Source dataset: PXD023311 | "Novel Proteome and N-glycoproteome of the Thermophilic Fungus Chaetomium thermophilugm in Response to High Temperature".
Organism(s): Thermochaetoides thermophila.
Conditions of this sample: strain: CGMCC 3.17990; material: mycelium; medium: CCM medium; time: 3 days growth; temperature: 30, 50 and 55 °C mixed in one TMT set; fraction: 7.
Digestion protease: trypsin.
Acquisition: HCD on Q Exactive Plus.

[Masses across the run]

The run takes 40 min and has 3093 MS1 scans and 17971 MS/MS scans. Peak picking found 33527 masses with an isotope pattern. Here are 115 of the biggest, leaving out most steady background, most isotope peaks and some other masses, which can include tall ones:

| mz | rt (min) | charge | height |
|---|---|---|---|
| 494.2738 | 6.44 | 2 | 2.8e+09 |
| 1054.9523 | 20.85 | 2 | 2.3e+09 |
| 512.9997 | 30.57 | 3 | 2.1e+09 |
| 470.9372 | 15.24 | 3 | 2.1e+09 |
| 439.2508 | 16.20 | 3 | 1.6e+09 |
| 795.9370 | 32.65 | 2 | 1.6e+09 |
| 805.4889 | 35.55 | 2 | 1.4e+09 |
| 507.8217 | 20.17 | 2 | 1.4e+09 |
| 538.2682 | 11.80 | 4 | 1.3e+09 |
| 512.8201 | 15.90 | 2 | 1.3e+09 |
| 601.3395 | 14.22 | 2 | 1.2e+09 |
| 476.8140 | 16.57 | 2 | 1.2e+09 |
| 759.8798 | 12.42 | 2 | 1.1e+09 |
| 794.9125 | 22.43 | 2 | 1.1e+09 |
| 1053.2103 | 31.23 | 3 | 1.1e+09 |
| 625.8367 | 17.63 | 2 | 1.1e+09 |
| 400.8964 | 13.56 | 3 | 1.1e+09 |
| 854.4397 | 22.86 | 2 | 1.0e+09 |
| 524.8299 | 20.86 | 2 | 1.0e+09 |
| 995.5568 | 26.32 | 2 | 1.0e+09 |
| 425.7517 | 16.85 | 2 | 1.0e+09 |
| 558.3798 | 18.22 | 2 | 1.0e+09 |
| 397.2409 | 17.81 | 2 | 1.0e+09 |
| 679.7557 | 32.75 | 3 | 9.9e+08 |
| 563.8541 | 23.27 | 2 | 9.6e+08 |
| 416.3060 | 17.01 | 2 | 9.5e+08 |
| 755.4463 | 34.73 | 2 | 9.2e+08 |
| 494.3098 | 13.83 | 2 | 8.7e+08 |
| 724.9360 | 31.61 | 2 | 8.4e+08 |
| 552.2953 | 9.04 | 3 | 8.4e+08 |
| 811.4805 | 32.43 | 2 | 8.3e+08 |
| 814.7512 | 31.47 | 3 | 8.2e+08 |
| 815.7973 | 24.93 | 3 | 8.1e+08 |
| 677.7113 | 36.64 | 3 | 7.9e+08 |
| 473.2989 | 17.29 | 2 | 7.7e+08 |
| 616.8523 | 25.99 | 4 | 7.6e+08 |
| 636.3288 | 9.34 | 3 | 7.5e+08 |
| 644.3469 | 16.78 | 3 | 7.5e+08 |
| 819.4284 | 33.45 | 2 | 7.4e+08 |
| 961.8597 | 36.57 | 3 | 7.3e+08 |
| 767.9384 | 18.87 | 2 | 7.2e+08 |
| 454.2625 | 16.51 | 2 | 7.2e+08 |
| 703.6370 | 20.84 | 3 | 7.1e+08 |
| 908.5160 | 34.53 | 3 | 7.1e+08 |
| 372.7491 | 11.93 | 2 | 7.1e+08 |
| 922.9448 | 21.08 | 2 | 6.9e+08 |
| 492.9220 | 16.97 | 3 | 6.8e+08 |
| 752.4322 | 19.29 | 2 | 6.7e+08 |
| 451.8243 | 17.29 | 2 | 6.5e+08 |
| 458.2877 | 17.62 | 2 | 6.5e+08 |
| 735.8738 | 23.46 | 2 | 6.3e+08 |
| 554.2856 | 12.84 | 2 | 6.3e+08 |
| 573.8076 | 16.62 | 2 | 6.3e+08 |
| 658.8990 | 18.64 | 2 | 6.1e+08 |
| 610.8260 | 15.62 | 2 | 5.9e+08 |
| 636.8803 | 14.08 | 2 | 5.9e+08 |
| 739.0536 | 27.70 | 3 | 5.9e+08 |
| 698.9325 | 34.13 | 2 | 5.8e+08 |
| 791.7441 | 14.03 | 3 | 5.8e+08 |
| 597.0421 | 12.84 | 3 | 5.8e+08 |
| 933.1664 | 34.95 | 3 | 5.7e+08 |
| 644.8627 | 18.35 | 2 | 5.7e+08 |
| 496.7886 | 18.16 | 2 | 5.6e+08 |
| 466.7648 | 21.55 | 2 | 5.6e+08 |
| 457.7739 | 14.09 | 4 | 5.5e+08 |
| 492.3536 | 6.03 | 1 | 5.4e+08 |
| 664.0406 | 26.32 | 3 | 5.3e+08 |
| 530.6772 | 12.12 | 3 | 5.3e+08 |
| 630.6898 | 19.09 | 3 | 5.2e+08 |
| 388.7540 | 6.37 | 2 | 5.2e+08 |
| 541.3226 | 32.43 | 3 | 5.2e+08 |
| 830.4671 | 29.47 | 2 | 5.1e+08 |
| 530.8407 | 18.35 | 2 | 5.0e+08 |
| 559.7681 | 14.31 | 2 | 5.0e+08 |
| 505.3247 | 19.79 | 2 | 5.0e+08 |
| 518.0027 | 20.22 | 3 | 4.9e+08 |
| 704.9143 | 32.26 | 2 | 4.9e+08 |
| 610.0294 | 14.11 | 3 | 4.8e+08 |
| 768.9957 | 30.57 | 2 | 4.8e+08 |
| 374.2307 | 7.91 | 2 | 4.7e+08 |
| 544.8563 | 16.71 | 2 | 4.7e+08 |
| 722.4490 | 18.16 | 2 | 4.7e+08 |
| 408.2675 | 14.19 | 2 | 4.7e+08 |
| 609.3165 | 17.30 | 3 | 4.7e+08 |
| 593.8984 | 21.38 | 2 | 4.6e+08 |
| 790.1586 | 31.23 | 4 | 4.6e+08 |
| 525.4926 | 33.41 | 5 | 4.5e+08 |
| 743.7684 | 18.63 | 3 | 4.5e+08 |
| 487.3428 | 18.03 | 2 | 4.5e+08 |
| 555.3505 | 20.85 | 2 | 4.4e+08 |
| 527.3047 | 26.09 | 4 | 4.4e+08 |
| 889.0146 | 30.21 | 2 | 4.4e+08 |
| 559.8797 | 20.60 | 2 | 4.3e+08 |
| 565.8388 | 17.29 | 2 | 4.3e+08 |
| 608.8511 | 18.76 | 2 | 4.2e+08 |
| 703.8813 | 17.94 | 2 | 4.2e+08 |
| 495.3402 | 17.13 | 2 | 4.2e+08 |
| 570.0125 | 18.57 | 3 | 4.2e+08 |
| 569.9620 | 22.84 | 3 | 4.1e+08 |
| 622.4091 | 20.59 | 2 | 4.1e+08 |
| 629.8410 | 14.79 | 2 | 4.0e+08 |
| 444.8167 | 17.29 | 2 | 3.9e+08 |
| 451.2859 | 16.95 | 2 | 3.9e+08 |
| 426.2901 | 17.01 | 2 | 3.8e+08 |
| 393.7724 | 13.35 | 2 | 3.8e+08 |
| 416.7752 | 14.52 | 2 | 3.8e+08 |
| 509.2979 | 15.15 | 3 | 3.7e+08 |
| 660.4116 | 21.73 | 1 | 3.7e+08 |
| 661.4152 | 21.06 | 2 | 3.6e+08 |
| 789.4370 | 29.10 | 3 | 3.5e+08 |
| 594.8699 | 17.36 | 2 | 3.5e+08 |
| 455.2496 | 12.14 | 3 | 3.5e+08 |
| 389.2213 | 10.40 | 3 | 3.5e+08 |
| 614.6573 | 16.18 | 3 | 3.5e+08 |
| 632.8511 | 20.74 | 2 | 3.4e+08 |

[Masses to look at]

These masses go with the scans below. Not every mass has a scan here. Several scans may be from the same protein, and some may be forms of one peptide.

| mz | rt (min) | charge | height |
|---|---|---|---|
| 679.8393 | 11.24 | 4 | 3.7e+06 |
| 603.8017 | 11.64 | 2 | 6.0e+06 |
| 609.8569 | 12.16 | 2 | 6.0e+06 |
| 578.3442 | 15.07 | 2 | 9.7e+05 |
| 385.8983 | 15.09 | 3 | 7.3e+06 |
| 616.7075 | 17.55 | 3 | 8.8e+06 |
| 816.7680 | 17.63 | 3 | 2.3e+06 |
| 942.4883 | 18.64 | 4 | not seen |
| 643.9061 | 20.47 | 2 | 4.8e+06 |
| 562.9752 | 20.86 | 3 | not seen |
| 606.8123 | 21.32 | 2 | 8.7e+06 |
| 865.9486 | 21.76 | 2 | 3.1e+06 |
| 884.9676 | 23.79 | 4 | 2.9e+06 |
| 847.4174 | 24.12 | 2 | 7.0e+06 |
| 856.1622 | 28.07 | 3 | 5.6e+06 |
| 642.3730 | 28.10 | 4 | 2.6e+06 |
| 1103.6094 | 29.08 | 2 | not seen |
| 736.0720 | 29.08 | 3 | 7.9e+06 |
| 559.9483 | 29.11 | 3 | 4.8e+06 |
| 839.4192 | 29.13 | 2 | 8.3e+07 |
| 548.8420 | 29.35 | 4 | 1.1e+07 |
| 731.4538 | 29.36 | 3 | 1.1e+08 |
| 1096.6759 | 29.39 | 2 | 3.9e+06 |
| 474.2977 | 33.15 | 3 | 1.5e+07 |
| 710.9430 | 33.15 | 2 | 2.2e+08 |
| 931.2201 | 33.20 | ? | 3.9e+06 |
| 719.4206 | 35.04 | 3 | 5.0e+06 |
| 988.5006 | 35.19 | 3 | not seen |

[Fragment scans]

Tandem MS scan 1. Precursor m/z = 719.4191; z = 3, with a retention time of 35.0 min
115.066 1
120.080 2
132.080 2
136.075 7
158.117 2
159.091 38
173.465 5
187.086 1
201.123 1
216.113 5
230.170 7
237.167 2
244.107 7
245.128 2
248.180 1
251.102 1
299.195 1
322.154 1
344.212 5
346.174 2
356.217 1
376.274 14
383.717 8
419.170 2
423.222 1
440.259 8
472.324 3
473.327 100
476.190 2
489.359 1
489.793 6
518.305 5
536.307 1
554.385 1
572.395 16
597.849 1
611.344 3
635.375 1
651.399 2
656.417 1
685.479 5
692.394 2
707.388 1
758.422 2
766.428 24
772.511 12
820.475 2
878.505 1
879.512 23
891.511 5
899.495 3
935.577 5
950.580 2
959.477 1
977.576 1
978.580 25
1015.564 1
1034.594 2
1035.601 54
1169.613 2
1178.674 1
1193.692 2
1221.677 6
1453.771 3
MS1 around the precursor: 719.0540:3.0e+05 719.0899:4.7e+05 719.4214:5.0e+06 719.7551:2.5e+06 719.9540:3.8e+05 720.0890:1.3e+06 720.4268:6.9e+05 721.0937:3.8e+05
Leading candidate: [TMT6plex]-NPPLDLVGWYSLVPK[TMT6plex] (99%)
Source protein: COP9 signalosome complex subunit 6 (CTHT_0037820, G0S874, Chaetomium thermophilum)
Peaks accounted for: 473.327 (y2), 1035.601 (b8), 159.091 (immonium W), 978.580 (b7), 766.428 (b5), 879.512 (b6), 572.395 (y3), 376.274 (y1), 772.511 (y5), 230.170 (whole tag), 244.107 (internal GW), 136.075 (immonium Y), 1221.677 (b9), 935.577 (y6), 685.479 (y4), 344.212 (b1), 216.113 (internal GW-CO), 1453.771 (b11-H2O), 237.167 (y2++), 651.399 (b4), 1193.692 (a9), 950.580 (a7), 251.102 (internal YS), 554.385 (y3-H2O), 201.123 (internal SL), 423.222 (internal PPLD), 1178.674 (y8), 536.307 (internal PPLDL), 635.375 (internal PPLDLV)

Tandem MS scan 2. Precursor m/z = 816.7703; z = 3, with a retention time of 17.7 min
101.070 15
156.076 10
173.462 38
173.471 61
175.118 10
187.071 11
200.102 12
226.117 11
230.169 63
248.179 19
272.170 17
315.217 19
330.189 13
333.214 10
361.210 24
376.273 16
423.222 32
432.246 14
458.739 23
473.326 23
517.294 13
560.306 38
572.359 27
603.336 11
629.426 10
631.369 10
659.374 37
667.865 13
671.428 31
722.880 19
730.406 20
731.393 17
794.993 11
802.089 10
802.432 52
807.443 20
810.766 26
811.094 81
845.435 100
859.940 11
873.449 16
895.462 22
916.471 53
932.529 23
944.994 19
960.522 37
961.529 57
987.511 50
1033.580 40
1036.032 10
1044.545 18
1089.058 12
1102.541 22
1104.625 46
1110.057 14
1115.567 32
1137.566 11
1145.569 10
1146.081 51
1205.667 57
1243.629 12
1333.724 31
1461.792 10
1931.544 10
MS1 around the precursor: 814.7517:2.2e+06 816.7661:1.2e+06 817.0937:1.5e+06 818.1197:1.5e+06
Leading candidate: [TMT6plex]-MAQVADAAQQTATSSEK[TMT6plex]PR (99%)
Source protein: Succinate dehydrogenase [ubiquinone] iron-sulfur subunit, mitochondrial (CTHT_0054850, G0SBU7, Chaetomium thermophilum)
Peaks accounted for: 845.435 (b6), 811.094 (parent-NH3+++), 230.169 (whole tag), 1205.667 (y9), 916.471 (b7), 802.432 (y13++), 987.511 (b8), 1104.625 (y8), 1033.580 (y7), 560.306 (b3), 659.374 (b4), 1115.567 (b9), 1333.724 (y10), 810.766 (parent-H2O+++), 361.210 (b1), 932.529 (y6), 895.462 (y15++), 730.406 (b5), 944.994 (y16++), 722.880 (y11-NH3++), 315.217 (y3++), 1044.545 (y18++), 731.393 (y11++), 272.170 (y2), 101.070 (immonium Q), 432.246 (b2), 517.294 (y7++), 200.102 (internal AQ), 1089.058 (b17++), 1243.629 (b10), 187.071 (internal AD), 603.336 (y9++), 859.940 (y14++), 1036.032 (y18-NH3++), 333.214 (a1), 175.118 (y1), 1461.792 (y11), 629.426 (y3)

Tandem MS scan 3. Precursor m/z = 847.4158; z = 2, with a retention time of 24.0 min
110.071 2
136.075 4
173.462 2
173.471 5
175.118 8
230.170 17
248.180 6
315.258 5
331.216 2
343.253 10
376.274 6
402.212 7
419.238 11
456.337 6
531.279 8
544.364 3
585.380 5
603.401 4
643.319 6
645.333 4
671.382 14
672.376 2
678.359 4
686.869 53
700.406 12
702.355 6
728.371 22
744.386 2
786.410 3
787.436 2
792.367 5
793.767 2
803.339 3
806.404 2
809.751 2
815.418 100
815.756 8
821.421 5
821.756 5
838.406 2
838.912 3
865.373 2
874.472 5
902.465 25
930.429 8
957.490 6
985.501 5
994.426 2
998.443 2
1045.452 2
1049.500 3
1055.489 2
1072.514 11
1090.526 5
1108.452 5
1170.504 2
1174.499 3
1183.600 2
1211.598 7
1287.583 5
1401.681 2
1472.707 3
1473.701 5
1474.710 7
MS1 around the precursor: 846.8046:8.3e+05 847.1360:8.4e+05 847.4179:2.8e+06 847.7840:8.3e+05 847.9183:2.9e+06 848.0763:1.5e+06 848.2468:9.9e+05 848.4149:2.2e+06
Leading candidate: [TMT6plex]-LLEDSDM[Oxidation]PEPFR (99%)
Source protein: Xaa-Pro aminopeptidase (CTHT_0021370, G0S3I4, Chaetomium thermophilum)
Peaks accounted for: 815.418 (parent-CH4SO++), 902.465 (b6), 728.371 (y6-CH4SO), 230.170 (whole tag), 700.406 (b4), 419.238 (y3), 343.253 (b1), 175.118 (y1), 930.429 (y8-CH4SO), 1211.598 (b9-CH4SO), 402.212 (y3-NH3), 456.337 (b2), 874.472 (a6), 1287.583 (y11-CH4SO), 585.380 (b3), 315.258 (a1), 985.501 (b7-CH4SO), 792.367 (y6), 645.333 (y5), 1174.499 (y10-CH4SO), 838.912 (parent-H2O++ 13C), 1049.500 (b7), 1045.452 (y9-CH4SO), 838.406 (parent-H2O++), 787.436 (b5), 994.426 (y8)

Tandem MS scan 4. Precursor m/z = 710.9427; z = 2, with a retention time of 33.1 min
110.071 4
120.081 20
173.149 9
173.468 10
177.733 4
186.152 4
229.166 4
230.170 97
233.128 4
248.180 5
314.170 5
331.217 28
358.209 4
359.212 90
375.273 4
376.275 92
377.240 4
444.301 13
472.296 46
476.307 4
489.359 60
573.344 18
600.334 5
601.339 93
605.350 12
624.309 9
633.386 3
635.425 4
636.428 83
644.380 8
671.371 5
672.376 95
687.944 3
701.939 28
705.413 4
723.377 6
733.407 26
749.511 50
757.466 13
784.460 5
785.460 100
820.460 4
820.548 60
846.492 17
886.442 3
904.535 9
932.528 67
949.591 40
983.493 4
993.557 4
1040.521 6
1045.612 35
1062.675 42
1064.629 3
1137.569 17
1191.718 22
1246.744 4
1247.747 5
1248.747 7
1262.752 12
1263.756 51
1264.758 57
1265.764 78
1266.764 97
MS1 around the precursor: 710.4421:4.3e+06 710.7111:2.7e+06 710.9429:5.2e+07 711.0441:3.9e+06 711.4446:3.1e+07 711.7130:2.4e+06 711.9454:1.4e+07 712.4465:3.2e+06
Leading candidate: [TMT6plex]-ELEALFLK[TMT6plex] (99%)
Source protein: Xaa-Pro aminopeptidase (CTHT_0021370, G0S3I4, Chaetomium thermophilum)
Peaks accounted for: 785.460 (b5), 230.170 (whole tag), 672.376 (b4), 601.339 (b3), 376.275 (y1), 359.212 (b1), 636.428 (y3), 932.528 (b6), 489.359 (y2), 820.548 (y5), 749.511 (y4), 472.296 (b2), 1062.675 (y7), 949.591 (y6), 1045.612 (b7), 701.939 (parent-H2O++), 331.217 (a1), 120.081 (immonium F), 573.344 (a3), 444.301 (a2), 757.466 (a5), 904.535 (a6), 644.380 (a4), 314.170 (internal LEA)

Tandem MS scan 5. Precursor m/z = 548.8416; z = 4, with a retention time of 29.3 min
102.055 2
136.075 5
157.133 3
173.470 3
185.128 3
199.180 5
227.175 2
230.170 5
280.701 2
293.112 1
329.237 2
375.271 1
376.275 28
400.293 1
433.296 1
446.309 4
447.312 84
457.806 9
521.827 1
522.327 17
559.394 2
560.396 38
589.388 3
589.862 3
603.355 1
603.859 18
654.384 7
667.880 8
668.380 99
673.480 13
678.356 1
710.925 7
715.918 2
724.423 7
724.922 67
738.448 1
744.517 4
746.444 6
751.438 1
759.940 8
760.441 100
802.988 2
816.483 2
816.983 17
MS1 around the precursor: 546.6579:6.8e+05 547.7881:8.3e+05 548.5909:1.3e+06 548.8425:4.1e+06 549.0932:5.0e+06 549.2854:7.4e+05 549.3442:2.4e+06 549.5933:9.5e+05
Leading candidate: [TMT6plex]-VIK[TMT6plex]DEYELALIAK[TMT6plex] (99%)
Source protein: Xaa-Pro aminopeptidase (CTHT_0021370, G0S3I4, Chaetomium thermophilum)
Peaks accounted for: 760.441 (b9++), 668.380 (b7++), 447.312 (y2), 724.922 (b8++), 560.396 (y3), 376.275 (y1), 603.859 (b6++), 816.983 (b10++), 522.327 (b5++), 673.480 (y4), 457.806 (b4++), 230.170 (whole tag), 136.075 (immonium Y), 199.180 (internal LI-CO), 744.517 (y5), 185.128 (internal LA), 157.133 (internal LA-CO), 280.701 (y3++), 102.055 (immonium E), 227.175 (internal LI), 329.237 (b1), 715.918 (b8-H2O++), 400.293 (b3++), 751.438 (b9-H2O++), 293.112 (internal EY)

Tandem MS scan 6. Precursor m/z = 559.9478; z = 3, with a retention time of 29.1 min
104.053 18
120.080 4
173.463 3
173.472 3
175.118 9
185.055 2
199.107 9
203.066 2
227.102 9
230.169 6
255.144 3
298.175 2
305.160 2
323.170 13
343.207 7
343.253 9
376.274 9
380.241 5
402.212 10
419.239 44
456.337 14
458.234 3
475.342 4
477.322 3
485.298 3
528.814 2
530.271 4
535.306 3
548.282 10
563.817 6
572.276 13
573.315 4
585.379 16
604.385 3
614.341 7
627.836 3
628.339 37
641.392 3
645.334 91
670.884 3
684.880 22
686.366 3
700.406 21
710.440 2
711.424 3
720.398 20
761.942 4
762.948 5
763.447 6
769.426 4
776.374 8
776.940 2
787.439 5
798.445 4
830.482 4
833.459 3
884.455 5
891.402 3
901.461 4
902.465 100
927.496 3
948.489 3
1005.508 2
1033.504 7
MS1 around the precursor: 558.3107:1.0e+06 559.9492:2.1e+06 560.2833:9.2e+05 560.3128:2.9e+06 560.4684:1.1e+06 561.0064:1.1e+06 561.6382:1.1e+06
Against scan 3, this peptide measures about 16.00 Da lighter. Recurring here: scan 3's b2, b3, b4, b5, b6, y1, y3 and y5. Moved by the same mass: that scan's b7 to 1033.504, y6 to 776.374.
Leading candidate: [TMT6plex]-LLEDSDMPEPFR (99%)
Source protein: Xaa-Pro aminopeptidase (CTHT_0021370, G0S3I4, Chaetomium thermophilum)
Peaks accounted for: 902.465 (b6), 645.334 (y5), 419.239 (y3), 700.406 (b4), 104.053 (immonium M), 585.379 (b3), 456.337 (b2), 323.170 (y5++), 402.212 (y3-NH3), 548.282 (y4), 343.253 (b1), 175.118 (y1), 199.107 (internal PE-CO), 227.102 (internal PE), 776.374 (y6), 1033.504 (b7), 230.169 (whole tag), 884.455 (b6-H2O), 787.439 (b5), 769.426 (b5-H2O), 120.080 (immonium F), 530.271 (y4-H2O), 891.402 (y7), 203.066 (internal DS), 305.160 (y2-NH3), 185.055 (internal DS-H2O), 1005.508 (a7)

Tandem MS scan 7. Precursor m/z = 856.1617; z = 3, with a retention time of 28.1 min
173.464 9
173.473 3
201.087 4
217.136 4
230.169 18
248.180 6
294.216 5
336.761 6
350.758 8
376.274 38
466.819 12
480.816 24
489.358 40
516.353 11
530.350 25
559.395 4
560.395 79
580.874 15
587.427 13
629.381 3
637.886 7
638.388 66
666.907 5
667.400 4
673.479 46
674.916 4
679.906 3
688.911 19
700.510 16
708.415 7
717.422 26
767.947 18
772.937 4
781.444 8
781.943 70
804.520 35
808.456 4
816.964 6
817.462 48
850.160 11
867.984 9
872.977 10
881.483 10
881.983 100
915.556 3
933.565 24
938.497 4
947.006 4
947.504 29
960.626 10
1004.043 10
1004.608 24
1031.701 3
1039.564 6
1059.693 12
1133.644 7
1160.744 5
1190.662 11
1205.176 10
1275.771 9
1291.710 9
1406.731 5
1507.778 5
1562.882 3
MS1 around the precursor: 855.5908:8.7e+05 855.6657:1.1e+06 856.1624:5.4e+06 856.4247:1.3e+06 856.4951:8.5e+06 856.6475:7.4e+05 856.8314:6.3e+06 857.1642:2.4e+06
Leading candidate: [TMT6plex]-K[TMT6plex]LPYVTDTGEAEMIALK[TMT6plex] (99%)
Source protein: COP9 signalosome complex subunit 6 (CTHT_0037820, G0S874, Chaetomium thermophilum)
Peaks accounted for: 881.983 (b12++), 560.395 (y3), 781.943 (b10++), 638.388 (b7++), 817.462 (b11++), 673.479 (y4), 489.358 (y2), 376.274 (y1), 804.520 (y5), 947.504 (b13++), 717.422 (b9++), 530.350 (b5++), 1004.608 (y7), 480.816 (b4++), 933.565 (y6), 688.911 (b8++), 230.169 (whole tag), 700.510 (b2), 580.874 (b6++), 587.427 (b1), 1059.693 (b5), 850.160 (parent-H2O+++), 1190.662 (y9), 1004.043 (b14++), 960.626 (b4), 872.977 (b12-H2O++), 1291.710 (y10), 1275.771 (b7), 350.758 (b2++), 1133.644 (y8), 708.415 (b9-H2O++), 1039.564 (b15++), 1507.778 (y12), 1406.731 (y11), 294.216 (b1++), 1160.744 (b6), 772.937 (b10-H2O++), 938.497 (b13-H2O++), 808.456 (b11-H2O++), 201.087 (internal EA), 679.906 (b8-H2O++), 915.556 (y6-H2O), 1562.882 (b10), 629.381 (b7-H2O++), 1031.701 (a5)

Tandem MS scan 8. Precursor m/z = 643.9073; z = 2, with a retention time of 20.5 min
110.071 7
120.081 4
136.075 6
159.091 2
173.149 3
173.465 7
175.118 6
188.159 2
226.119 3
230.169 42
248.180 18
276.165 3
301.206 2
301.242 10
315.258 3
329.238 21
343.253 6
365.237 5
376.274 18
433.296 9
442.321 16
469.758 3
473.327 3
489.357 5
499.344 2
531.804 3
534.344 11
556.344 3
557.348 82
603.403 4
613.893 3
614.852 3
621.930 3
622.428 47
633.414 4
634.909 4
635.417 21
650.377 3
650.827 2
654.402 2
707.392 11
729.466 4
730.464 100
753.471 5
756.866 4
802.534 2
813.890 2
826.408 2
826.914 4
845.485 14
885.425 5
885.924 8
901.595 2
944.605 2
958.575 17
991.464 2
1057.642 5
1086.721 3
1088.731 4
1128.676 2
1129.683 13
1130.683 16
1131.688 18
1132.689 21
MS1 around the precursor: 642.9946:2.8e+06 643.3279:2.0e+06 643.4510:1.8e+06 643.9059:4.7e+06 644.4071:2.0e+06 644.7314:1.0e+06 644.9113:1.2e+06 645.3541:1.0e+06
Leading candidate: [TMT6plex]-VLDPVTGK[TMT6plex] (99%)
Source protein: CNH domain-containing protein (CTHT_0004950, G0RY05, Chaetomium thermophilum)
Peaks accounted for: 730.464 (y5), 557.348 (b3), 230.169 (whole tag), 329.238 (b1), 376.274 (y1), 958.575 (y7), 442.321 (b2), 845.485 (y6), 534.344 (y3), 301.242 (a1), 433.296 (y2), 753.471 (b5), 633.414 (y4), 654.402 (b4)

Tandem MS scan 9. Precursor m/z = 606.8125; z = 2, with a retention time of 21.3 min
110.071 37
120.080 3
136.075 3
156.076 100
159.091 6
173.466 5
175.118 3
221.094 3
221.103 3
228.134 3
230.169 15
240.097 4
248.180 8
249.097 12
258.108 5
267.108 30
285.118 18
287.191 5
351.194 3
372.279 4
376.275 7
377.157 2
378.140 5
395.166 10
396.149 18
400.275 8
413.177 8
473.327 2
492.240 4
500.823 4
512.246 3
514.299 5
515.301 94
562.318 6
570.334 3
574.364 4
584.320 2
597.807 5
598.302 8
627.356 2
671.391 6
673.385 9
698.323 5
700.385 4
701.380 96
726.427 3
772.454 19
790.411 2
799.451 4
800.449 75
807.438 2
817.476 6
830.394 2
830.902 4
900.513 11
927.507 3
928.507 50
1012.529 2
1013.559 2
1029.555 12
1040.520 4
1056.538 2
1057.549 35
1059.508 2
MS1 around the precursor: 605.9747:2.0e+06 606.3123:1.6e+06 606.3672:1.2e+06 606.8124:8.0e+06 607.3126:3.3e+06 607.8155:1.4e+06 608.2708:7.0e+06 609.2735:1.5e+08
Leading candidate: [TMT6plex]-GIDWVQEH (99%)
Source protein: Uncharacterized protein (CTHT_0035080, G0S6P1, Chaetomium thermophilum)
Peaks accounted for: 156.076 (y1), 701.380 (b4), 515.301 (b3), 800.449 (b5), 928.507 (b6), 110.071 (immonium H), 1057.549 (b7), 267.108 (y2-H2O), 772.454 (a5), 285.118 (y2), 396.149 (y3-NH3), 230.169 (whole tag), 1029.555 (a7), 900.513 (a6), 395.166 (y3-H2O), 673.385 (a4), 413.177 (y3), 598.302 (parent-NH3++), 400.275 (b2), 159.091 (immonium W), 698.323 (y5), 258.108 (internal QE), 597.807 (parent-H2O++), 287.191 (b1), 372.279 (a2), 240.097 (internal QE-H2O), 1040.520 (b7-NH3), 512.246 (y4), 228.134 (internal VQ)

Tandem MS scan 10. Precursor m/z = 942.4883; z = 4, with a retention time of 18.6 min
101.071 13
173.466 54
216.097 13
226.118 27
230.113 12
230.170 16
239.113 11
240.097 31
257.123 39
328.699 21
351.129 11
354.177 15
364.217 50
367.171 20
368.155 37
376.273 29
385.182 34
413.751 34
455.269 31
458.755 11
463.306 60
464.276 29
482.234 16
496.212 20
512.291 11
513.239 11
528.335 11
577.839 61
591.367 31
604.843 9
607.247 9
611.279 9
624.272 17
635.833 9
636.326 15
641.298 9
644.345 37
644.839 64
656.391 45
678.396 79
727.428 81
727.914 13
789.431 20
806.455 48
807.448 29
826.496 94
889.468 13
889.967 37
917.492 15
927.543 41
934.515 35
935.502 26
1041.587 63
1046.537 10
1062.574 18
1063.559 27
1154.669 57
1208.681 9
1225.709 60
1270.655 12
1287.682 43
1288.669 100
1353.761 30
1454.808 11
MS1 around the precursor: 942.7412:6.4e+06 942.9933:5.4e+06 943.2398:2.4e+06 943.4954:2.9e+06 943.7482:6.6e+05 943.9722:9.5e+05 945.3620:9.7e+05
Leading candidate: [TMT6plex]-LANQAVTNLAQTQQQ[Deamidated]QQQQQPQQQQSQSK[TMT6plex] (10%); or [TMT6plex]-LANQAVTNLAQTQQQQ[Deamidated]QQQQPQQQQSQSK[TMT6plex] (10%); or [TMT6plex]-LANQAVTNLAQTQQQQQ[Deamidated]QQQPQQQQSQSK[TMT6plex] (10%); or [TMT6plex]-LANQAVTNLAQTQQQQQQ[Deamidated]QQPQQQQSQSK[TMT6plex] (10%); or none of these (60%)
Source protein: Uncharacterized protein (CTHT_0035080, G0S6P1, Chaetomium thermophilum), if the peptide is right
Peaks accounted for (first sequence): 826.496 (b6), 727.428 (b5), 678.396 (y4), 1041.587 (b8), 1225.709 (b10), 463.306 (y2), 1154.669 (b9), 806.455 (y5), 656.391 (b4), 1287.682 (y9), 927.543 (b7), 257.123 (internal QQ), 644.345 (y9++), 934.515 (y6), 385.182 (internal QQQ), 591.367 (y3), 1353.761 (b11), 376.273 (y1), 226.118 (internal QP), 789.431 (y5-NH3), 1062.574 (y7), 230.170 (whole tag), 482.234 (internal QQQP), 354.177 (internal QQP), 917.492 (y6-NH3), 101.071 (immonium Q), 216.097 (internal TN), 230.113 (internal QT), 1270.655 (y9-NH3), 513.239 (internal QQQQ), 1454.808 (b12), 528.335 (b3), 458.755 (y6-H2O++), 635.833 (y9-NH3++), 1208.681 (b10-NH3)

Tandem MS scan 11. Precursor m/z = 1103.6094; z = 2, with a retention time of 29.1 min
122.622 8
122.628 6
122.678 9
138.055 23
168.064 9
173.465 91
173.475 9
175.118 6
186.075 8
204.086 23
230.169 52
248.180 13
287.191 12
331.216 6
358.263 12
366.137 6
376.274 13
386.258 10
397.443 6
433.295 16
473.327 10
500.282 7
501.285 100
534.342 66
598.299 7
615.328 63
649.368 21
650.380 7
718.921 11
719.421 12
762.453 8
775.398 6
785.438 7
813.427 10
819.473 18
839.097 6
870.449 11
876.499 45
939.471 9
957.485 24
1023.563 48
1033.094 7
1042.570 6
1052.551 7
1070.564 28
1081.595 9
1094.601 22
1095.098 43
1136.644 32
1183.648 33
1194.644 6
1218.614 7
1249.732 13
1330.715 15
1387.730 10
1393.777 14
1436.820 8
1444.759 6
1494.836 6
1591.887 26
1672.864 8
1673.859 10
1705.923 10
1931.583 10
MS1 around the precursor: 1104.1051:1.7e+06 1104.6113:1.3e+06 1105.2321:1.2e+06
Leading candidate: [TMT6plex]-GVDNPTGSIIFGGIDTGK[TMT6plex] (99%)
Source protein: Peptidase A1 domain-containing protein (CTHT_0041530, G0SAA2, Chaetomium thermophilum)
Peaks accounted for: 501.285 (b3), 534.342 (y3), 615.328 (b4), 230.169 (whole tag), 1023.563 (y8), 876.499 (y7), 1095.098 (parent-NH3++), 1183.648 (b10), 1136.644 (y9), 1070.564 (b9), 1591.887 (y14), 957.485 (b8), 1094.601 (parent-H2O++), 649.368 (y4), 819.473 (y6), 433.295 (y2), 1330.715 (b11), 1393.777 (y12), 376.274 (y1), 1249.732 (y10), 358.263 (a2), 287.191 (b1), 870.449 (b7), 386.258 (b2), 1705.923 (y15), 813.427 (b6), 1673.859 (b15 13C), 1387.730 (b12), 939.471 (b8-H2O), 762.453 (y5), 1672.864 (b15), 598.299 (b4-NH3), 1052.551 (b9-H2O), 1042.570 (a9), 1444.759 (b13), 1494.836 (y13)

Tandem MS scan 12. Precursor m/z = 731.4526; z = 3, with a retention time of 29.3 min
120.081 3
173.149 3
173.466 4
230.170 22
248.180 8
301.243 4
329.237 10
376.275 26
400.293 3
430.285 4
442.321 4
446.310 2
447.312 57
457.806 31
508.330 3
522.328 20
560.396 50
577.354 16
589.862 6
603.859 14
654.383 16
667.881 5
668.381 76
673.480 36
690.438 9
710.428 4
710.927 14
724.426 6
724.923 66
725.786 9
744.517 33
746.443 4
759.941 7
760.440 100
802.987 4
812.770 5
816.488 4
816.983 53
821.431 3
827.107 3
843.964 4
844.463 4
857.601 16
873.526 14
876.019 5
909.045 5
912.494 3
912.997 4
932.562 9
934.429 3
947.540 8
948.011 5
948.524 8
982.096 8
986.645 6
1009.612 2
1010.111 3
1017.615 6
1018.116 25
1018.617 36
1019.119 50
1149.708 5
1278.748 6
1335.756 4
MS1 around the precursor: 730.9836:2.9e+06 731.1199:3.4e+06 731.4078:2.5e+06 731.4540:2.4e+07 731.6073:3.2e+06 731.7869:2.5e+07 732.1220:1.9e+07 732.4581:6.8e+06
Same neutral mass as scan 5, at another charge and at about the same time. The peaks in common include scan 5's b8++, b9++, b10++, y1, y2, y3, y4 and y5.
Leading candidate: [TMT6plex]-VIK[TMT6plex]DEYELALIAK[TMT6plex] (99%)
Source protein: Xaa-Pro aminopeptidase (CTHT_0021370, G0S3I4, Chaetomium thermophilum)
Peaks accounted for: 760.440 (b9++), 668.381 (b7++), 724.923 (b8++), 447.312 (y2), 816.983 (b10++), 560.396 (y3), 673.480 (y4), 744.517 (y5), 457.806 (b4++), 376.275 (y1), 230.170 (whole tag), 522.328 (b5++), 857.601 (y6), 603.859 (b6++), 873.526 (b11++), 329.237 (b1), 932.562 (y12++), 986.645 (y7), 1278.748 (y9), 876.019 (y11++), 1149.708 (y8), 909.045 (b12++), 430.285 (y2-NH3), 442.321 (b2), 301.243 (a1), 1335.756 (b7), 400.293 (b3++)

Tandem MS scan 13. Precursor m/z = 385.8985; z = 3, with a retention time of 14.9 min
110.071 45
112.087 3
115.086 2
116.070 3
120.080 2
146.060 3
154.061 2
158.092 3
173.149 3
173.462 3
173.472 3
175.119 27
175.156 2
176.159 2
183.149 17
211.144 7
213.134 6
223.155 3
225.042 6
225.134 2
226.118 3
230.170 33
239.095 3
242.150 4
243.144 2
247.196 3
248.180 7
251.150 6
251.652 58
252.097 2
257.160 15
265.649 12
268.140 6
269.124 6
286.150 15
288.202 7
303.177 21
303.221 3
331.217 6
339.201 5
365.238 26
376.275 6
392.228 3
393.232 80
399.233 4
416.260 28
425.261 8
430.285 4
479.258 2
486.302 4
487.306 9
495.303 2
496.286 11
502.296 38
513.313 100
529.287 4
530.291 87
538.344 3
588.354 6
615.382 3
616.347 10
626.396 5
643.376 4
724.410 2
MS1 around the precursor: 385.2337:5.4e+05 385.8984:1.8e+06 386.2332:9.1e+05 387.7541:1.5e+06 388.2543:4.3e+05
Leading candidate: [TMT6plex]-YHLPIQR (99%)
Source protein: COP9 signalosome complex subunit 6 (CTHT_0037820, G0S874, Chaetomium thermophilum)
Peaks accounted for: 513.313 (y4), 530.291 (b2), 393.232 (b1), 110.071 (immonium H), 502.296 (a2), 230.170 (whole tag), 416.260 (y3), 175.119 (y1), 365.238 (a1), 303.177 (y2), 183.149 (internal LP-CO), 257.160 (y4++), 286.150 (y2-NH3), 265.649 (b2++), 496.286 (y4-NH3), 211.144 (internal LP), 251.150 (internal HL), 339.201 (internal PIQ), 626.396 (y5), 643.376 (b3), 242.150 (internal IQ), 399.233 (y3-NH3), 158.092 (y1-NH3), 112.087 (immonium R-NH3), 615.382 (a3), 223.155 (internal HL-CO), 495.303 (y4-H2O)

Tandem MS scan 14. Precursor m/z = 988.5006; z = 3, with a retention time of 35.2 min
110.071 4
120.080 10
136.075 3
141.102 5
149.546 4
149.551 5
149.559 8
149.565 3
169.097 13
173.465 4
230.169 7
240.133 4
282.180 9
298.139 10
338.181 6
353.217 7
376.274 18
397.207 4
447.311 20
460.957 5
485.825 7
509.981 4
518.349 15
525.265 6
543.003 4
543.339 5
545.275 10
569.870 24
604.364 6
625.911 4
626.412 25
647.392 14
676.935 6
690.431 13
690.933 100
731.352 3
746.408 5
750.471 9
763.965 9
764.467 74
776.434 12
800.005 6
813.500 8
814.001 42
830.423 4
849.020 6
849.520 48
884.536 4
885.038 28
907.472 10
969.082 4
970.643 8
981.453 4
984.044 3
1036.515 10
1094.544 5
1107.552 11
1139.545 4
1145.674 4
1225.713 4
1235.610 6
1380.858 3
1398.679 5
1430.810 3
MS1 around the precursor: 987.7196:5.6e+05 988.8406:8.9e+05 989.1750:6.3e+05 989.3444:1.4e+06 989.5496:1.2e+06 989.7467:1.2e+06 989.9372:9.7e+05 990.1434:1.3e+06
Leading candidate: [TMT6plex]-FNIPPVGTVAHEWFMGTAAVVGDYR (60%); or none of these (40%)
Source protein: nicotinate phosphoribosyltransferase (CTHT_0058370, G0SCT6, Chaetomium thermophilum), if the peptide is right
Peaks accounted for: 120.080 (immonium F), 230.169 (whole tag), 604.364 (b3), 338.181 (y2), 746.408 (b12++), 1225.713 (b10), 1139.545 (y11), 110.071 (immonium H), 136.075 (immonium Y)

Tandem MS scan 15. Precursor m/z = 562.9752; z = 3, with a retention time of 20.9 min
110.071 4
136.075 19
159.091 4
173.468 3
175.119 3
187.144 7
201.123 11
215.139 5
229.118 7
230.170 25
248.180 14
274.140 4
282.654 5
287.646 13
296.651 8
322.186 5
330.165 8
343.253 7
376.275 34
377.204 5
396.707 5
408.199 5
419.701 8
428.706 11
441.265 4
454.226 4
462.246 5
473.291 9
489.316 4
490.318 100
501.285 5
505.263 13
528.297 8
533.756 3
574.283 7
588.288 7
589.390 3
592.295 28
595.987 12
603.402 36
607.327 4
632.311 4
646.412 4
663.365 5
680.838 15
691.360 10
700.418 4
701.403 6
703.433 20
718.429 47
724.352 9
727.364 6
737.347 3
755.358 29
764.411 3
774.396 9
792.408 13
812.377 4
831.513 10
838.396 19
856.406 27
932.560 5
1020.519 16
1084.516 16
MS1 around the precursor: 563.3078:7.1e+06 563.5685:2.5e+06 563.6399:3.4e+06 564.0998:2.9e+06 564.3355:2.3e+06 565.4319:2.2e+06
Leading candidate: [TMT6plex]-M[Oxidation]QSYTLDLNK[TMT6plex] (99%)
Source protein: Succinate dehydrogenase [ubiquinone] iron-sulfur subunit, mitochondrial (CTHT_0054850, G0SBU7, Chaetomium thermophilum)
Peaks accounted for: 490.318 (y2), 718.429 (y4), 603.402 (y3), 376.275 (y1), 755.358 (b4), 592.295 (b3), 856.406 (b5), 230.170 (whole tag), 136.075 (immonium Y), 838.396 (b5-H2O), 1084.516 (b7), 1020.519 (b7-CH4SO), 792.408 (b5-CH4SO), 505.263 (b2), 201.123 (internal LD-CO), 691.360 (b4-CH4SO), 831.513 (y5), 473.291 (y2-NH3), 528.297 (b3-CH4SO), 330.165 (internal TLD), 187.144 (internal TL-CO), 229.118 (internal LD), 574.283 (b3-H2O), 727.364 (a4), 701.403 (y4-NH3), 377.204 (b1), 215.139 (internal TL), 932.560 (y6), 700.418 (y4-H2O), 441.265 (b2-CH4SO), 737.347 (b4-H2O)

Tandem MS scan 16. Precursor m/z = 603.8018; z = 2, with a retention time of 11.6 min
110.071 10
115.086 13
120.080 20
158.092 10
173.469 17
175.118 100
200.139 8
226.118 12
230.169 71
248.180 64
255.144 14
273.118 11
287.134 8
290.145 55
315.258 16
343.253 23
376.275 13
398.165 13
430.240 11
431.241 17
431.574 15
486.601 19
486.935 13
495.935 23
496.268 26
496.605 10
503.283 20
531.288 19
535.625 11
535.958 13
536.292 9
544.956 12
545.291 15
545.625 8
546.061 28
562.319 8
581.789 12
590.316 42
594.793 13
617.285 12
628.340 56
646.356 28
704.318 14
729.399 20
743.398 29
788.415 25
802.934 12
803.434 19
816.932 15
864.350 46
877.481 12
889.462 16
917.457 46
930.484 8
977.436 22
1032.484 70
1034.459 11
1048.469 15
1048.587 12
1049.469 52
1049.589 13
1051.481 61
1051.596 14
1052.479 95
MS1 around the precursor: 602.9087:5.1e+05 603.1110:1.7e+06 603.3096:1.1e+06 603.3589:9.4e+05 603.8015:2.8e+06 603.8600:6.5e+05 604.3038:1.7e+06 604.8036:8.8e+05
Leading candidate: [TMT6plex]-LC[Carbamidomethyl]SPTEDR (99%)
Source protein: Hydrolase-like protein (CTHT_0058600, G0SCW4, Chaetomium thermophilum)
Peaks accounted for: 175.118 (y1), 230.169 (whole tag), 1032.484 (b7), 290.145 (y2), 864.350 (y7), 917.457 (b6), 590.316 (b3), 788.415 (b5), 343.253 (b1), 503.283 (b2), 315.258 (a1), 889.462 (a6), 704.318 (y6), 594.793 (parent-H2O++), 617.285 (y5), 273.118 (y2-NH3), 158.092 (y1-NH3), 562.319 (a3)

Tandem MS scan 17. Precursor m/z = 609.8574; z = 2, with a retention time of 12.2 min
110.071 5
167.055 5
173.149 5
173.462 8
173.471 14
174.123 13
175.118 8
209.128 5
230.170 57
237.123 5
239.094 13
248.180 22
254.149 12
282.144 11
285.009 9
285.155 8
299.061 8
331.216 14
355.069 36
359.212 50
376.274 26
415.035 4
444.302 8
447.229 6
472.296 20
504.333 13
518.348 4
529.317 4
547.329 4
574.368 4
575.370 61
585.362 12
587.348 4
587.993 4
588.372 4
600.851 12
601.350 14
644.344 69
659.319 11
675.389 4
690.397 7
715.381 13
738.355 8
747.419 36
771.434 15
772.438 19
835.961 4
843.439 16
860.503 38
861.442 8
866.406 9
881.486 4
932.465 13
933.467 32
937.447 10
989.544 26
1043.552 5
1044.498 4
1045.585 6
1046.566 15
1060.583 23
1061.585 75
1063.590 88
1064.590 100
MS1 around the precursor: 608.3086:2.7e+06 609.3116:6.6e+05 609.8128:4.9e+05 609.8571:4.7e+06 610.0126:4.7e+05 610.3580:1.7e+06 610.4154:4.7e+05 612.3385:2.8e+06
Leading candidate: [TMT6plex]-EIGDAQK[TMT6plex] (99%)
Source protein: NADH:ubiquinone reductase (non-electrogenic) (CTHT_0027180, G0S6X2, Chaetomium thermophilum)
Peaks accounted for: 644.344 (b4), 575.370 (y3), 230.170 (whole tag), 359.212 (b1), 860.503 (y6), 747.419 (y5), 376.274 (y1), 472.296 (b2), 843.439 (b6), 331.216 (a1), 601.350 (parent-NH3++), 715.381 (b5), 504.333 (y2), 600.851 (parent-H2O++), 444.302 (a2), 690.397 (y4), 529.317 (b3)

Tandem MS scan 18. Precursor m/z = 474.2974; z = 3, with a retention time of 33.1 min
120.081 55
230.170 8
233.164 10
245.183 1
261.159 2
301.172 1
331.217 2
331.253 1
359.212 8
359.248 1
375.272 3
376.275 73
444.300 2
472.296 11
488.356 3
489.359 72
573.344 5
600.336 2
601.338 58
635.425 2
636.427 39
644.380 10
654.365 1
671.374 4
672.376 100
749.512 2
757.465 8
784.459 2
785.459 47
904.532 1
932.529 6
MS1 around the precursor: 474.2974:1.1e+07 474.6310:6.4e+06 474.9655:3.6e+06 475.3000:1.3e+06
The same neutral mass as scan 4, in a different charge state and at about the same time. Recurring here: that scan's b3, b4, b5, b6, y1, y2, y3 and y4.
Leading candidate: [TMT6plex]-ELEALFLK[TMT6plex] (99%)
Source protein: Xaa-Pro aminopeptidase (CTHT_0021370, G0S3I4, Chaetomium thermophilum)
Peaks accounted for: 672.376 (b4), 376.275 (y1), 489.359 (y2), 601.338 (b3), 120.081 (immonium F), 785.459 (b5), 636.427 (y3), 472.296 (b2), 233.164 (internal LF-CO), 644.380 (a4), 757.465 (a5), 230.170 (whole tag), 359.212 (b1), 932.529 (b6), 573.344 (a3), 749.512 (y4), 261.159 (internal LF), 444.300 (a2), 331.217 (a1), 904.532 (a6), 245.183 (y2++), 654.365 (b4-H2O), 359.248 (y1-NH3)

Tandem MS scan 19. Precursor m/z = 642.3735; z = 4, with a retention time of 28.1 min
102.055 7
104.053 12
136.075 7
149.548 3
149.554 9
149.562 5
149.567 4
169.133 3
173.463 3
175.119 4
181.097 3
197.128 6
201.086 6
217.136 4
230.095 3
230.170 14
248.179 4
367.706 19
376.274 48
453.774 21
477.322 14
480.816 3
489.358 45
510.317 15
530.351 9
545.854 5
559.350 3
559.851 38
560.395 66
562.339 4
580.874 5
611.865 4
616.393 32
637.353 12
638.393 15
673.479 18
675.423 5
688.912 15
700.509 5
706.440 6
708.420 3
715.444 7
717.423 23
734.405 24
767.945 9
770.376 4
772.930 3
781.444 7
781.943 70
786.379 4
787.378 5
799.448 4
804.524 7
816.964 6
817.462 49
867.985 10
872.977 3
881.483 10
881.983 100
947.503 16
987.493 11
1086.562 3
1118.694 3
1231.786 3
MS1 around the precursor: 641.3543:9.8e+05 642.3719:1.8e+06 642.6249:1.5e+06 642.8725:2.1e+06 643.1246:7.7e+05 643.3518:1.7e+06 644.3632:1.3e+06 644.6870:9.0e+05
Same neutral mass as scan 7, at another charge and at about the same time. Recurring here: that scan's b11++, b12++, b13++, y1, y2, y3, y4 and y5.
Leading candidate: [TMT6plex]-K[TMT6plex]LPYVTDTGEAEMIALK[TMT6plex] (99%)
Source protein: COP9 signalosome complex subunit 6 (CTHT_0037820, G0S874, Chaetomium thermophilum)
Peaks accounted for: 881.983 (b12++), 781.943 (b10++), 560.395 (y3), 817.462 (b11++), 376.274 (y1), 489.358 (y2), 717.423 (b9++), 673.479 (y4), 947.503 (b13++), 638.393 (b7++), 688.912 (b8++), 230.170 (whole tag), 637.353 (y10-H2O++), 104.053 (immonium M), 530.351 (b5++), 136.075 (immonium Y), 102.055 (immonium E), 804.524 (y5), 201.086 (internal EA), 580.874 (b6++), 700.509 (b2), 708.420 (b9-H2O++), 872.977 (b12-H2O++), 480.816 (b4++)

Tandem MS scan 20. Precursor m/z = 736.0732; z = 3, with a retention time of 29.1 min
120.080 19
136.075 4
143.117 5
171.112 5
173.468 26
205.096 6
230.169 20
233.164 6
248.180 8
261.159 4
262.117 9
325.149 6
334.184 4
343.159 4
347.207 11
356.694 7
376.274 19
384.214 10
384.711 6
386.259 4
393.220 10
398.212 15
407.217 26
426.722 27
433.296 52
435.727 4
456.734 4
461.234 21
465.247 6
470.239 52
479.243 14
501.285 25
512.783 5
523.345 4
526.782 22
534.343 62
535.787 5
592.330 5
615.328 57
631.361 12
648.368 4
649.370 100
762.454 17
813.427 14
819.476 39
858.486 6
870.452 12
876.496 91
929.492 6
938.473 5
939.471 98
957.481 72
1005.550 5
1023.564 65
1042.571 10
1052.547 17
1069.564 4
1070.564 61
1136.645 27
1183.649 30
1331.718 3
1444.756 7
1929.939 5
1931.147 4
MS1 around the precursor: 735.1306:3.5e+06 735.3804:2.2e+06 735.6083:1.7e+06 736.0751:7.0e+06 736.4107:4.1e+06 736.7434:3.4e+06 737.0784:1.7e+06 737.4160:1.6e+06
The same neutral mass as scan 11, at another charge and at about the same time. Recurring here: scan 11's y2, y3, y4, y5, y6, y7, y8 and y9.
Leading candidate: [TMT6plex]-GVDNPTGSIIFGGIDTGK[TMT6plex] (99%)
Source protein: Peptidase A1 domain-containing protein (CTHT_0041530, G0SAA2, Chaetomium thermophilum)
Peaks accounted for: 649.370 (y4), 939.471 (b8-H2O), 876.496 (y7), 957.481 (b8), 1023.564 (y8), 534.343 (y3), 1070.564 (b9), 615.328 (b4), 433.296 (y2), 819.476 (y6), 1183.649 (b10), 1136.645 (y9), 501.285 (b3), 230.169 (whole tag), 376.274 (y1), 120.080 (immonium F), 762.454 (y5), 1052.547 (b9-H2O), 813.427 (b6), 870.452 (b7), 631.361 (y4-H2O), 1042.571 (a9), 262.117 (internal FGG), 1444.756 (b13), 858.486 (y7-H2O), 233.164 (internal IF-CO), 929.492 (a8), 205.096 (internal FG), 1005.550 (y8-H2O), 171.112 (internal GI), 143.117 (internal GI-CO), 261.159 (internal IF), 343.159 (internal PTGS), 386.259 (b2)

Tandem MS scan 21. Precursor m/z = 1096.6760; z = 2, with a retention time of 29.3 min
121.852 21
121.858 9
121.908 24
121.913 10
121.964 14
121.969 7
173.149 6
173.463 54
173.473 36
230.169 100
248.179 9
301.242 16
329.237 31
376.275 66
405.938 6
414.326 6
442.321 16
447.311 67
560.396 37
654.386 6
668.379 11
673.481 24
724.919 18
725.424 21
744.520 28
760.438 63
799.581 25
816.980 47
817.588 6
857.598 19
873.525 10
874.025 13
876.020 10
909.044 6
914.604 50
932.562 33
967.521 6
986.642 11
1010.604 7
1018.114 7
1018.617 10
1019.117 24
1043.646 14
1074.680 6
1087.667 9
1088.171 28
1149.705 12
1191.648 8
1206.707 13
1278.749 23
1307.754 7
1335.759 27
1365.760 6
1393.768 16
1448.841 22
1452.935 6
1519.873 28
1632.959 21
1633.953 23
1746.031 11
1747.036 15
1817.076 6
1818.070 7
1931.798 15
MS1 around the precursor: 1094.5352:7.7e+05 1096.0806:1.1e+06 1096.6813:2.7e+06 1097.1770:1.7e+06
The same neutral mass as scan 5, at another charge and at about the same time. Recurring here: that scan's b8++, b9++, b10++, y1, y2, y3, y4 and y5.
Leading candidate: [TMT6plex]-VIK[TMT6plex]DEYELALIAK[TMT6plex] (99%)
Source protein: Xaa-Pro aminopeptidase (CTHT_0021370, G0S3I4, Chaetomium thermophilum)
Peaks accounted for: 230.169 (whole tag), 447.311 (y2), 376.275 (y1), 760.438 (b9++), 914.604 (b4), 816.980 (b10++), 560.396 (y3), 932.562 (y12++), 329.237 (b1), 1519.873 (b9), 744.520 (y5), 1088.171 (parent-NH3++), 1335.759 (b7), 799.581 (b3), 673.481 (y4), 1633.953 (b10 13C), 1278.749 (y9), 1448.841 (b8), 725.424 (b8++ 13C), 1632.959 (b10), 857.598 (y6), 724.919 (b8++), 442.321 (b2), 1393.768 (y10), 301.242 (a1), 1747.036 (b11 13C), 1043.646 (b5), 874.025 (b11++ 13C), 1206.707 (b6), 1149.705 (y8), 1746.031 (b11), 986.642 (y7), 668.379 (b7++), 876.020 (y11++), 873.525 (b11++), 1087.667 (parent-H2O++), 1818.070 (b12 13C), 1307.754 (a7), 414.326 (a2), 909.044 (b12++), 1817.076 (b12)

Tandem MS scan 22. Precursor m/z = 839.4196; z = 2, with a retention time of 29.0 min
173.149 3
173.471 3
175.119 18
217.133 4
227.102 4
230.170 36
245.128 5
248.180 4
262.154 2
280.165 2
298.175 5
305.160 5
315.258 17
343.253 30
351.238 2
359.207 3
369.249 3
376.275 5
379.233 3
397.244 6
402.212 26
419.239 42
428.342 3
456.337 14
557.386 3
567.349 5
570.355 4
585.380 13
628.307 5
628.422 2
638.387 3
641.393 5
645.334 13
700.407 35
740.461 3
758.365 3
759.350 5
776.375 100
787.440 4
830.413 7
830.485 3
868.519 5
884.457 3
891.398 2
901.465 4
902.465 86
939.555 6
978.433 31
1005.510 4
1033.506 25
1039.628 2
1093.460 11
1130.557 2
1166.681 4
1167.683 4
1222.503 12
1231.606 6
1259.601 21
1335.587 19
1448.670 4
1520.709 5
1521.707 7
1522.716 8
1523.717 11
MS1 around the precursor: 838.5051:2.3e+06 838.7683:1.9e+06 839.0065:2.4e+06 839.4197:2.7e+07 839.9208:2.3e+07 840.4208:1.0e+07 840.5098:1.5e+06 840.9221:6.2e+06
The same neutral mass as scan 6, at another charge and at about the same time. Shared peaks include that scan's b5, b6, b7, y1, y3, y5, y6 and y7.
Leading candidate: [TMT6plex]-LLEDSDMPEPFR (99%)
Source protein: Xaa-Pro aminopeptidase (CTHT_0021370, G0S3I4, Chaetomium thermophilum)
Peaks accounted for: 776.375 (y6), 902.465 (b6), 419.239 (y3), 230.170 (whole tag), 700.407 (b4), 978.433 (y8), 343.253 (b1), 402.212 (y3-NH3), 1033.506 (b7), 1259.601 (b9), 1335.587 (y11), 175.119 (y1), 315.258 (a1), 456.337 (b2), 645.334 (y5), 585.380 (b3), 1222.503 (y10), 1093.460 (y9), 830.413 (parent-H2O++), 1231.606 (a9), 628.307 (y5-NH3), 245.128 (internal PF), 305.160 (y2-NH3), 759.350 (y6-NH3), 217.133 (internal PF-CO), 787.440 (b5), 1005.510 (a7), 227.102 (internal PE), 884.457 (b6-H2O), 428.342 (a2), 557.386 (a3), 758.365 (y6-H2O), 891.398 (y7), 1130.557 (b8)

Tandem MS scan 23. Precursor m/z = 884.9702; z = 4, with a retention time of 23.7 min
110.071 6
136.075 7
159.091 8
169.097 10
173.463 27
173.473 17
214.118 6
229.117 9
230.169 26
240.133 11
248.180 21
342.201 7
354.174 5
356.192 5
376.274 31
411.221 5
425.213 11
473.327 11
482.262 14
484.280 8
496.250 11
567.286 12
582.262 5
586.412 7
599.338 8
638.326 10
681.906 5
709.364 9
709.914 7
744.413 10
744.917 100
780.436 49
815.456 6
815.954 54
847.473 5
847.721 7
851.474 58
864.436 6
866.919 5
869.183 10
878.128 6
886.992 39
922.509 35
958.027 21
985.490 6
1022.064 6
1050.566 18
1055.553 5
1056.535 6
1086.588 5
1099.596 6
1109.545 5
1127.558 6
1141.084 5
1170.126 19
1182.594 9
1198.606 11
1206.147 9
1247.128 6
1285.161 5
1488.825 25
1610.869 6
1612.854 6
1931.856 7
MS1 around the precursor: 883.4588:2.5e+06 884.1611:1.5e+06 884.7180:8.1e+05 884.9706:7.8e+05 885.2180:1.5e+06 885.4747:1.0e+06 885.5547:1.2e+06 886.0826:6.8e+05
Leading candidate: DLLSAVGSGGGAAAAPAAGGAAAAAAAPAEEAK[TMT6plex]EEK[TMT6plex] (90%)
Source protein: Large ribosomal subunit protein P1 (CTHT_0063710, G0SEG9, Chaetomium thermophilum)
Peaks accounted for: 744.917 (y9++), 851.474 (y12++), 815.954 (y11++), 780.436 (y10++), 886.992 (y13++), 922.509 (y14++), 376.274 (y1), 230.169 (whole tag), 1488.825 (y9), 958.027 (y15++), 1170.126 (y21++), 1050.566 (y18++), 482.262 (b5-H2O), 425.213 (internal PAAGGA), 1198.606 (b15), 240.133 (internal AAP), 169.097 (internal AP), 229.117 (b2), 599.338 (b6), 342.201 (b3), 985.490 (b12), 1022.064 (y17++), 1127.558 (b14), 214.118 (internal AAA), 1056.535 (b13), 1109.545 (b14-H2O), 411.221 (b4-H2O), 354.174 (internal PAAGG)

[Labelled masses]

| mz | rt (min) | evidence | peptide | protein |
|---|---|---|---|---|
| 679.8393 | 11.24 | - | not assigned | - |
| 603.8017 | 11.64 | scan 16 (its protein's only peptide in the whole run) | [TMT6plex]-LC[Carbamidomethyl]SPTEDR | Hydrolase-like protein (G0SCW4) (rests on one peptide) |
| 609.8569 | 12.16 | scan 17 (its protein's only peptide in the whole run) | [TMT6plex]-EIGDAQK[TMT6plex] | NADH:ubiquinone reductase (non-electrogenic) (G0S6X2) (rests on one peptide) |
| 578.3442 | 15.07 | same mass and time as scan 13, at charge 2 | [TMT6plex]-YHLPIQR | COP9 signalosome complex subunit 6 (G0S874) |
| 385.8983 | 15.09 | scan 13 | [TMT6plex]-YHLPIQR | COP9 signalosome complex subunit 6 (G0S874) |
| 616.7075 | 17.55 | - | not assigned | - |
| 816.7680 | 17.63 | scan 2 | [TMT6plex]-MAQVADAAQQTATSSEK[TMT6plex]PR | Succinate dehydrogenase [ubiquinone] iron-sulfur subunit, mitochondrial (G0SBU7) |
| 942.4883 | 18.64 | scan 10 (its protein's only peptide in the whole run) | [TMT6plex]-LANQAVTNLAQTQQQ[Deamidated]QQQQQPQQQQSQSK[TMT6plex] (only a guess) | Uncharacterized protein (G0S6P1), if the peptide is right (rests on one peptide) |
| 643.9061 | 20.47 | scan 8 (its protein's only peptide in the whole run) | [TMT6plex]-VLDPVTGK[TMT6plex] | CNH domain-containing protein (G0RY05) (rests on one peptide) |
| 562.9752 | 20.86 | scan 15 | [TMT6plex]-M[Oxidation]QSYTLDLNK[TMT6plex] | Succinate dehydrogenase [ubiquinone] iron-sulfur subunit, mitochondrial (G0SBU7) |
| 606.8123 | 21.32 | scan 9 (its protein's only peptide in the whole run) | [TMT6plex]-GIDWVQEH | Uncharacterized protein (G0S6P1) (rests on one peptide) |
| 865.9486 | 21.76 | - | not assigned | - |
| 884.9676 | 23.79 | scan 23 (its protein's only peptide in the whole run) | DLLSAVGSGGGAAAAPAAGGAAAAAAAPAEEAK[TMT6plex]EEK[TMT6plex] | Large ribosomal subunit protein P1 (G0SEG9) (rests on one peptide) |
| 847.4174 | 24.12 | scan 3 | [TMT6plex]-LLEDSDM[Oxidation]PEPFR | Xaa-Pro aminopeptidase (G0S3I4) |
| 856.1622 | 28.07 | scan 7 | [TMT6plex]-K[TMT6plex]LPYVTDTGEAEMIALK[TMT6plex] | COP9 signalosome complex subunit 6 (G0S874) |
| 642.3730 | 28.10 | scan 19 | [TMT6plex]-K[TMT6plex]LPYVTDTGEAEMIALK[TMT6plex] | COP9 signalosome complex subunit 6 (G0S874) |
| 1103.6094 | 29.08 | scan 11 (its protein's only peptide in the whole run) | [TMT6plex]-GVDNPTGSIIFGGIDTGK[TMT6plex] | Peptidase A1 domain-containing protein (G0SAA2) (rests on one peptide) |
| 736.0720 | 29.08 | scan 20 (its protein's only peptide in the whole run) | [TMT6plex]-GVDNPTGSIIFGGIDTGK[TMT6plex] | Peptidase A1 domain-containing protein (G0SAA2) (rests on one peptide) |
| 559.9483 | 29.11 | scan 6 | [TMT6plex]-LLEDSDMPEPFR | Xaa-Pro aminopeptidase (G0S3I4) |
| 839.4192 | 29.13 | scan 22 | [TMT6plex]-LLEDSDMPEPFR | Xaa-Pro aminopeptidase (G0S3I4) |
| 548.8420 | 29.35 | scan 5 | [TMT6plex]-VIK[TMT6plex]DEYELALIAK[TMT6plex] | Xaa-Pro aminopeptidase (G0S3I4) |
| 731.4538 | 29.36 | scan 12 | [TMT6plex]-VIK[TMT6plex]DEYELALIAK[TMT6plex] | Xaa-Pro aminopeptidase (G0S3I4) |
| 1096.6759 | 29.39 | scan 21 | [TMT6plex]-VIK[TMT6plex]DEYELALIAK[TMT6plex] | Xaa-Pro aminopeptidase (G0S3I4) |
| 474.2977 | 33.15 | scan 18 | [TMT6plex]-ELEALFLK[TMT6plex] | Xaa-Pro aminopeptidase (G0S3I4) |
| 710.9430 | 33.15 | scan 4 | [TMT6plex]-ELEALFLK[TMT6plex] | Xaa-Pro aminopeptidase (G0S3I4) |
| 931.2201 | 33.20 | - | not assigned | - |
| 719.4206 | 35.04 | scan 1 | [TMT6plex]-NPPLDLVGWYSLVPK[TMT6plex] | COP9 signalosome complex subunit 6 (G0S874) |
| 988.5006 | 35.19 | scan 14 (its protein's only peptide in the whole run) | [TMT6plex]-FNIPPVGTVAHEWFMGTAAVVGDYR (uncertain) | nicotinate phosphoribosyltransferase (G0SCT6), if the peptide is right (rests on one peptide) |

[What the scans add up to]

- Scans 1, 7, 13 and 19: 3 peptides of COP9 signalosome complex subunit 6 (CTHT_0037820, G0S874, Chaetomium thermophilum). These scans cover residues 99-113, 119-125 and 192-208 of its 475 residues.
- Scans 2 and 15: 2 peptides of Succinate dehydrogenase [ubiquinone] iron-sulfur subunit, mitochondrial (CTHT_0054850, G0SBU7, Chaetomium thermophilum). These scans cover residues 36-54 and 74-83 of its 287 residues.
- Scans 3, 4, 5, 6, 12, 18, 21 and 22: 3 peptides of Xaa-Pro aminopeptidase (CTHT_0021370, G0S3I4, Chaetomium thermophilum). These scans cover residues 46-57, 176-188 and 212-219 of its 466 residues.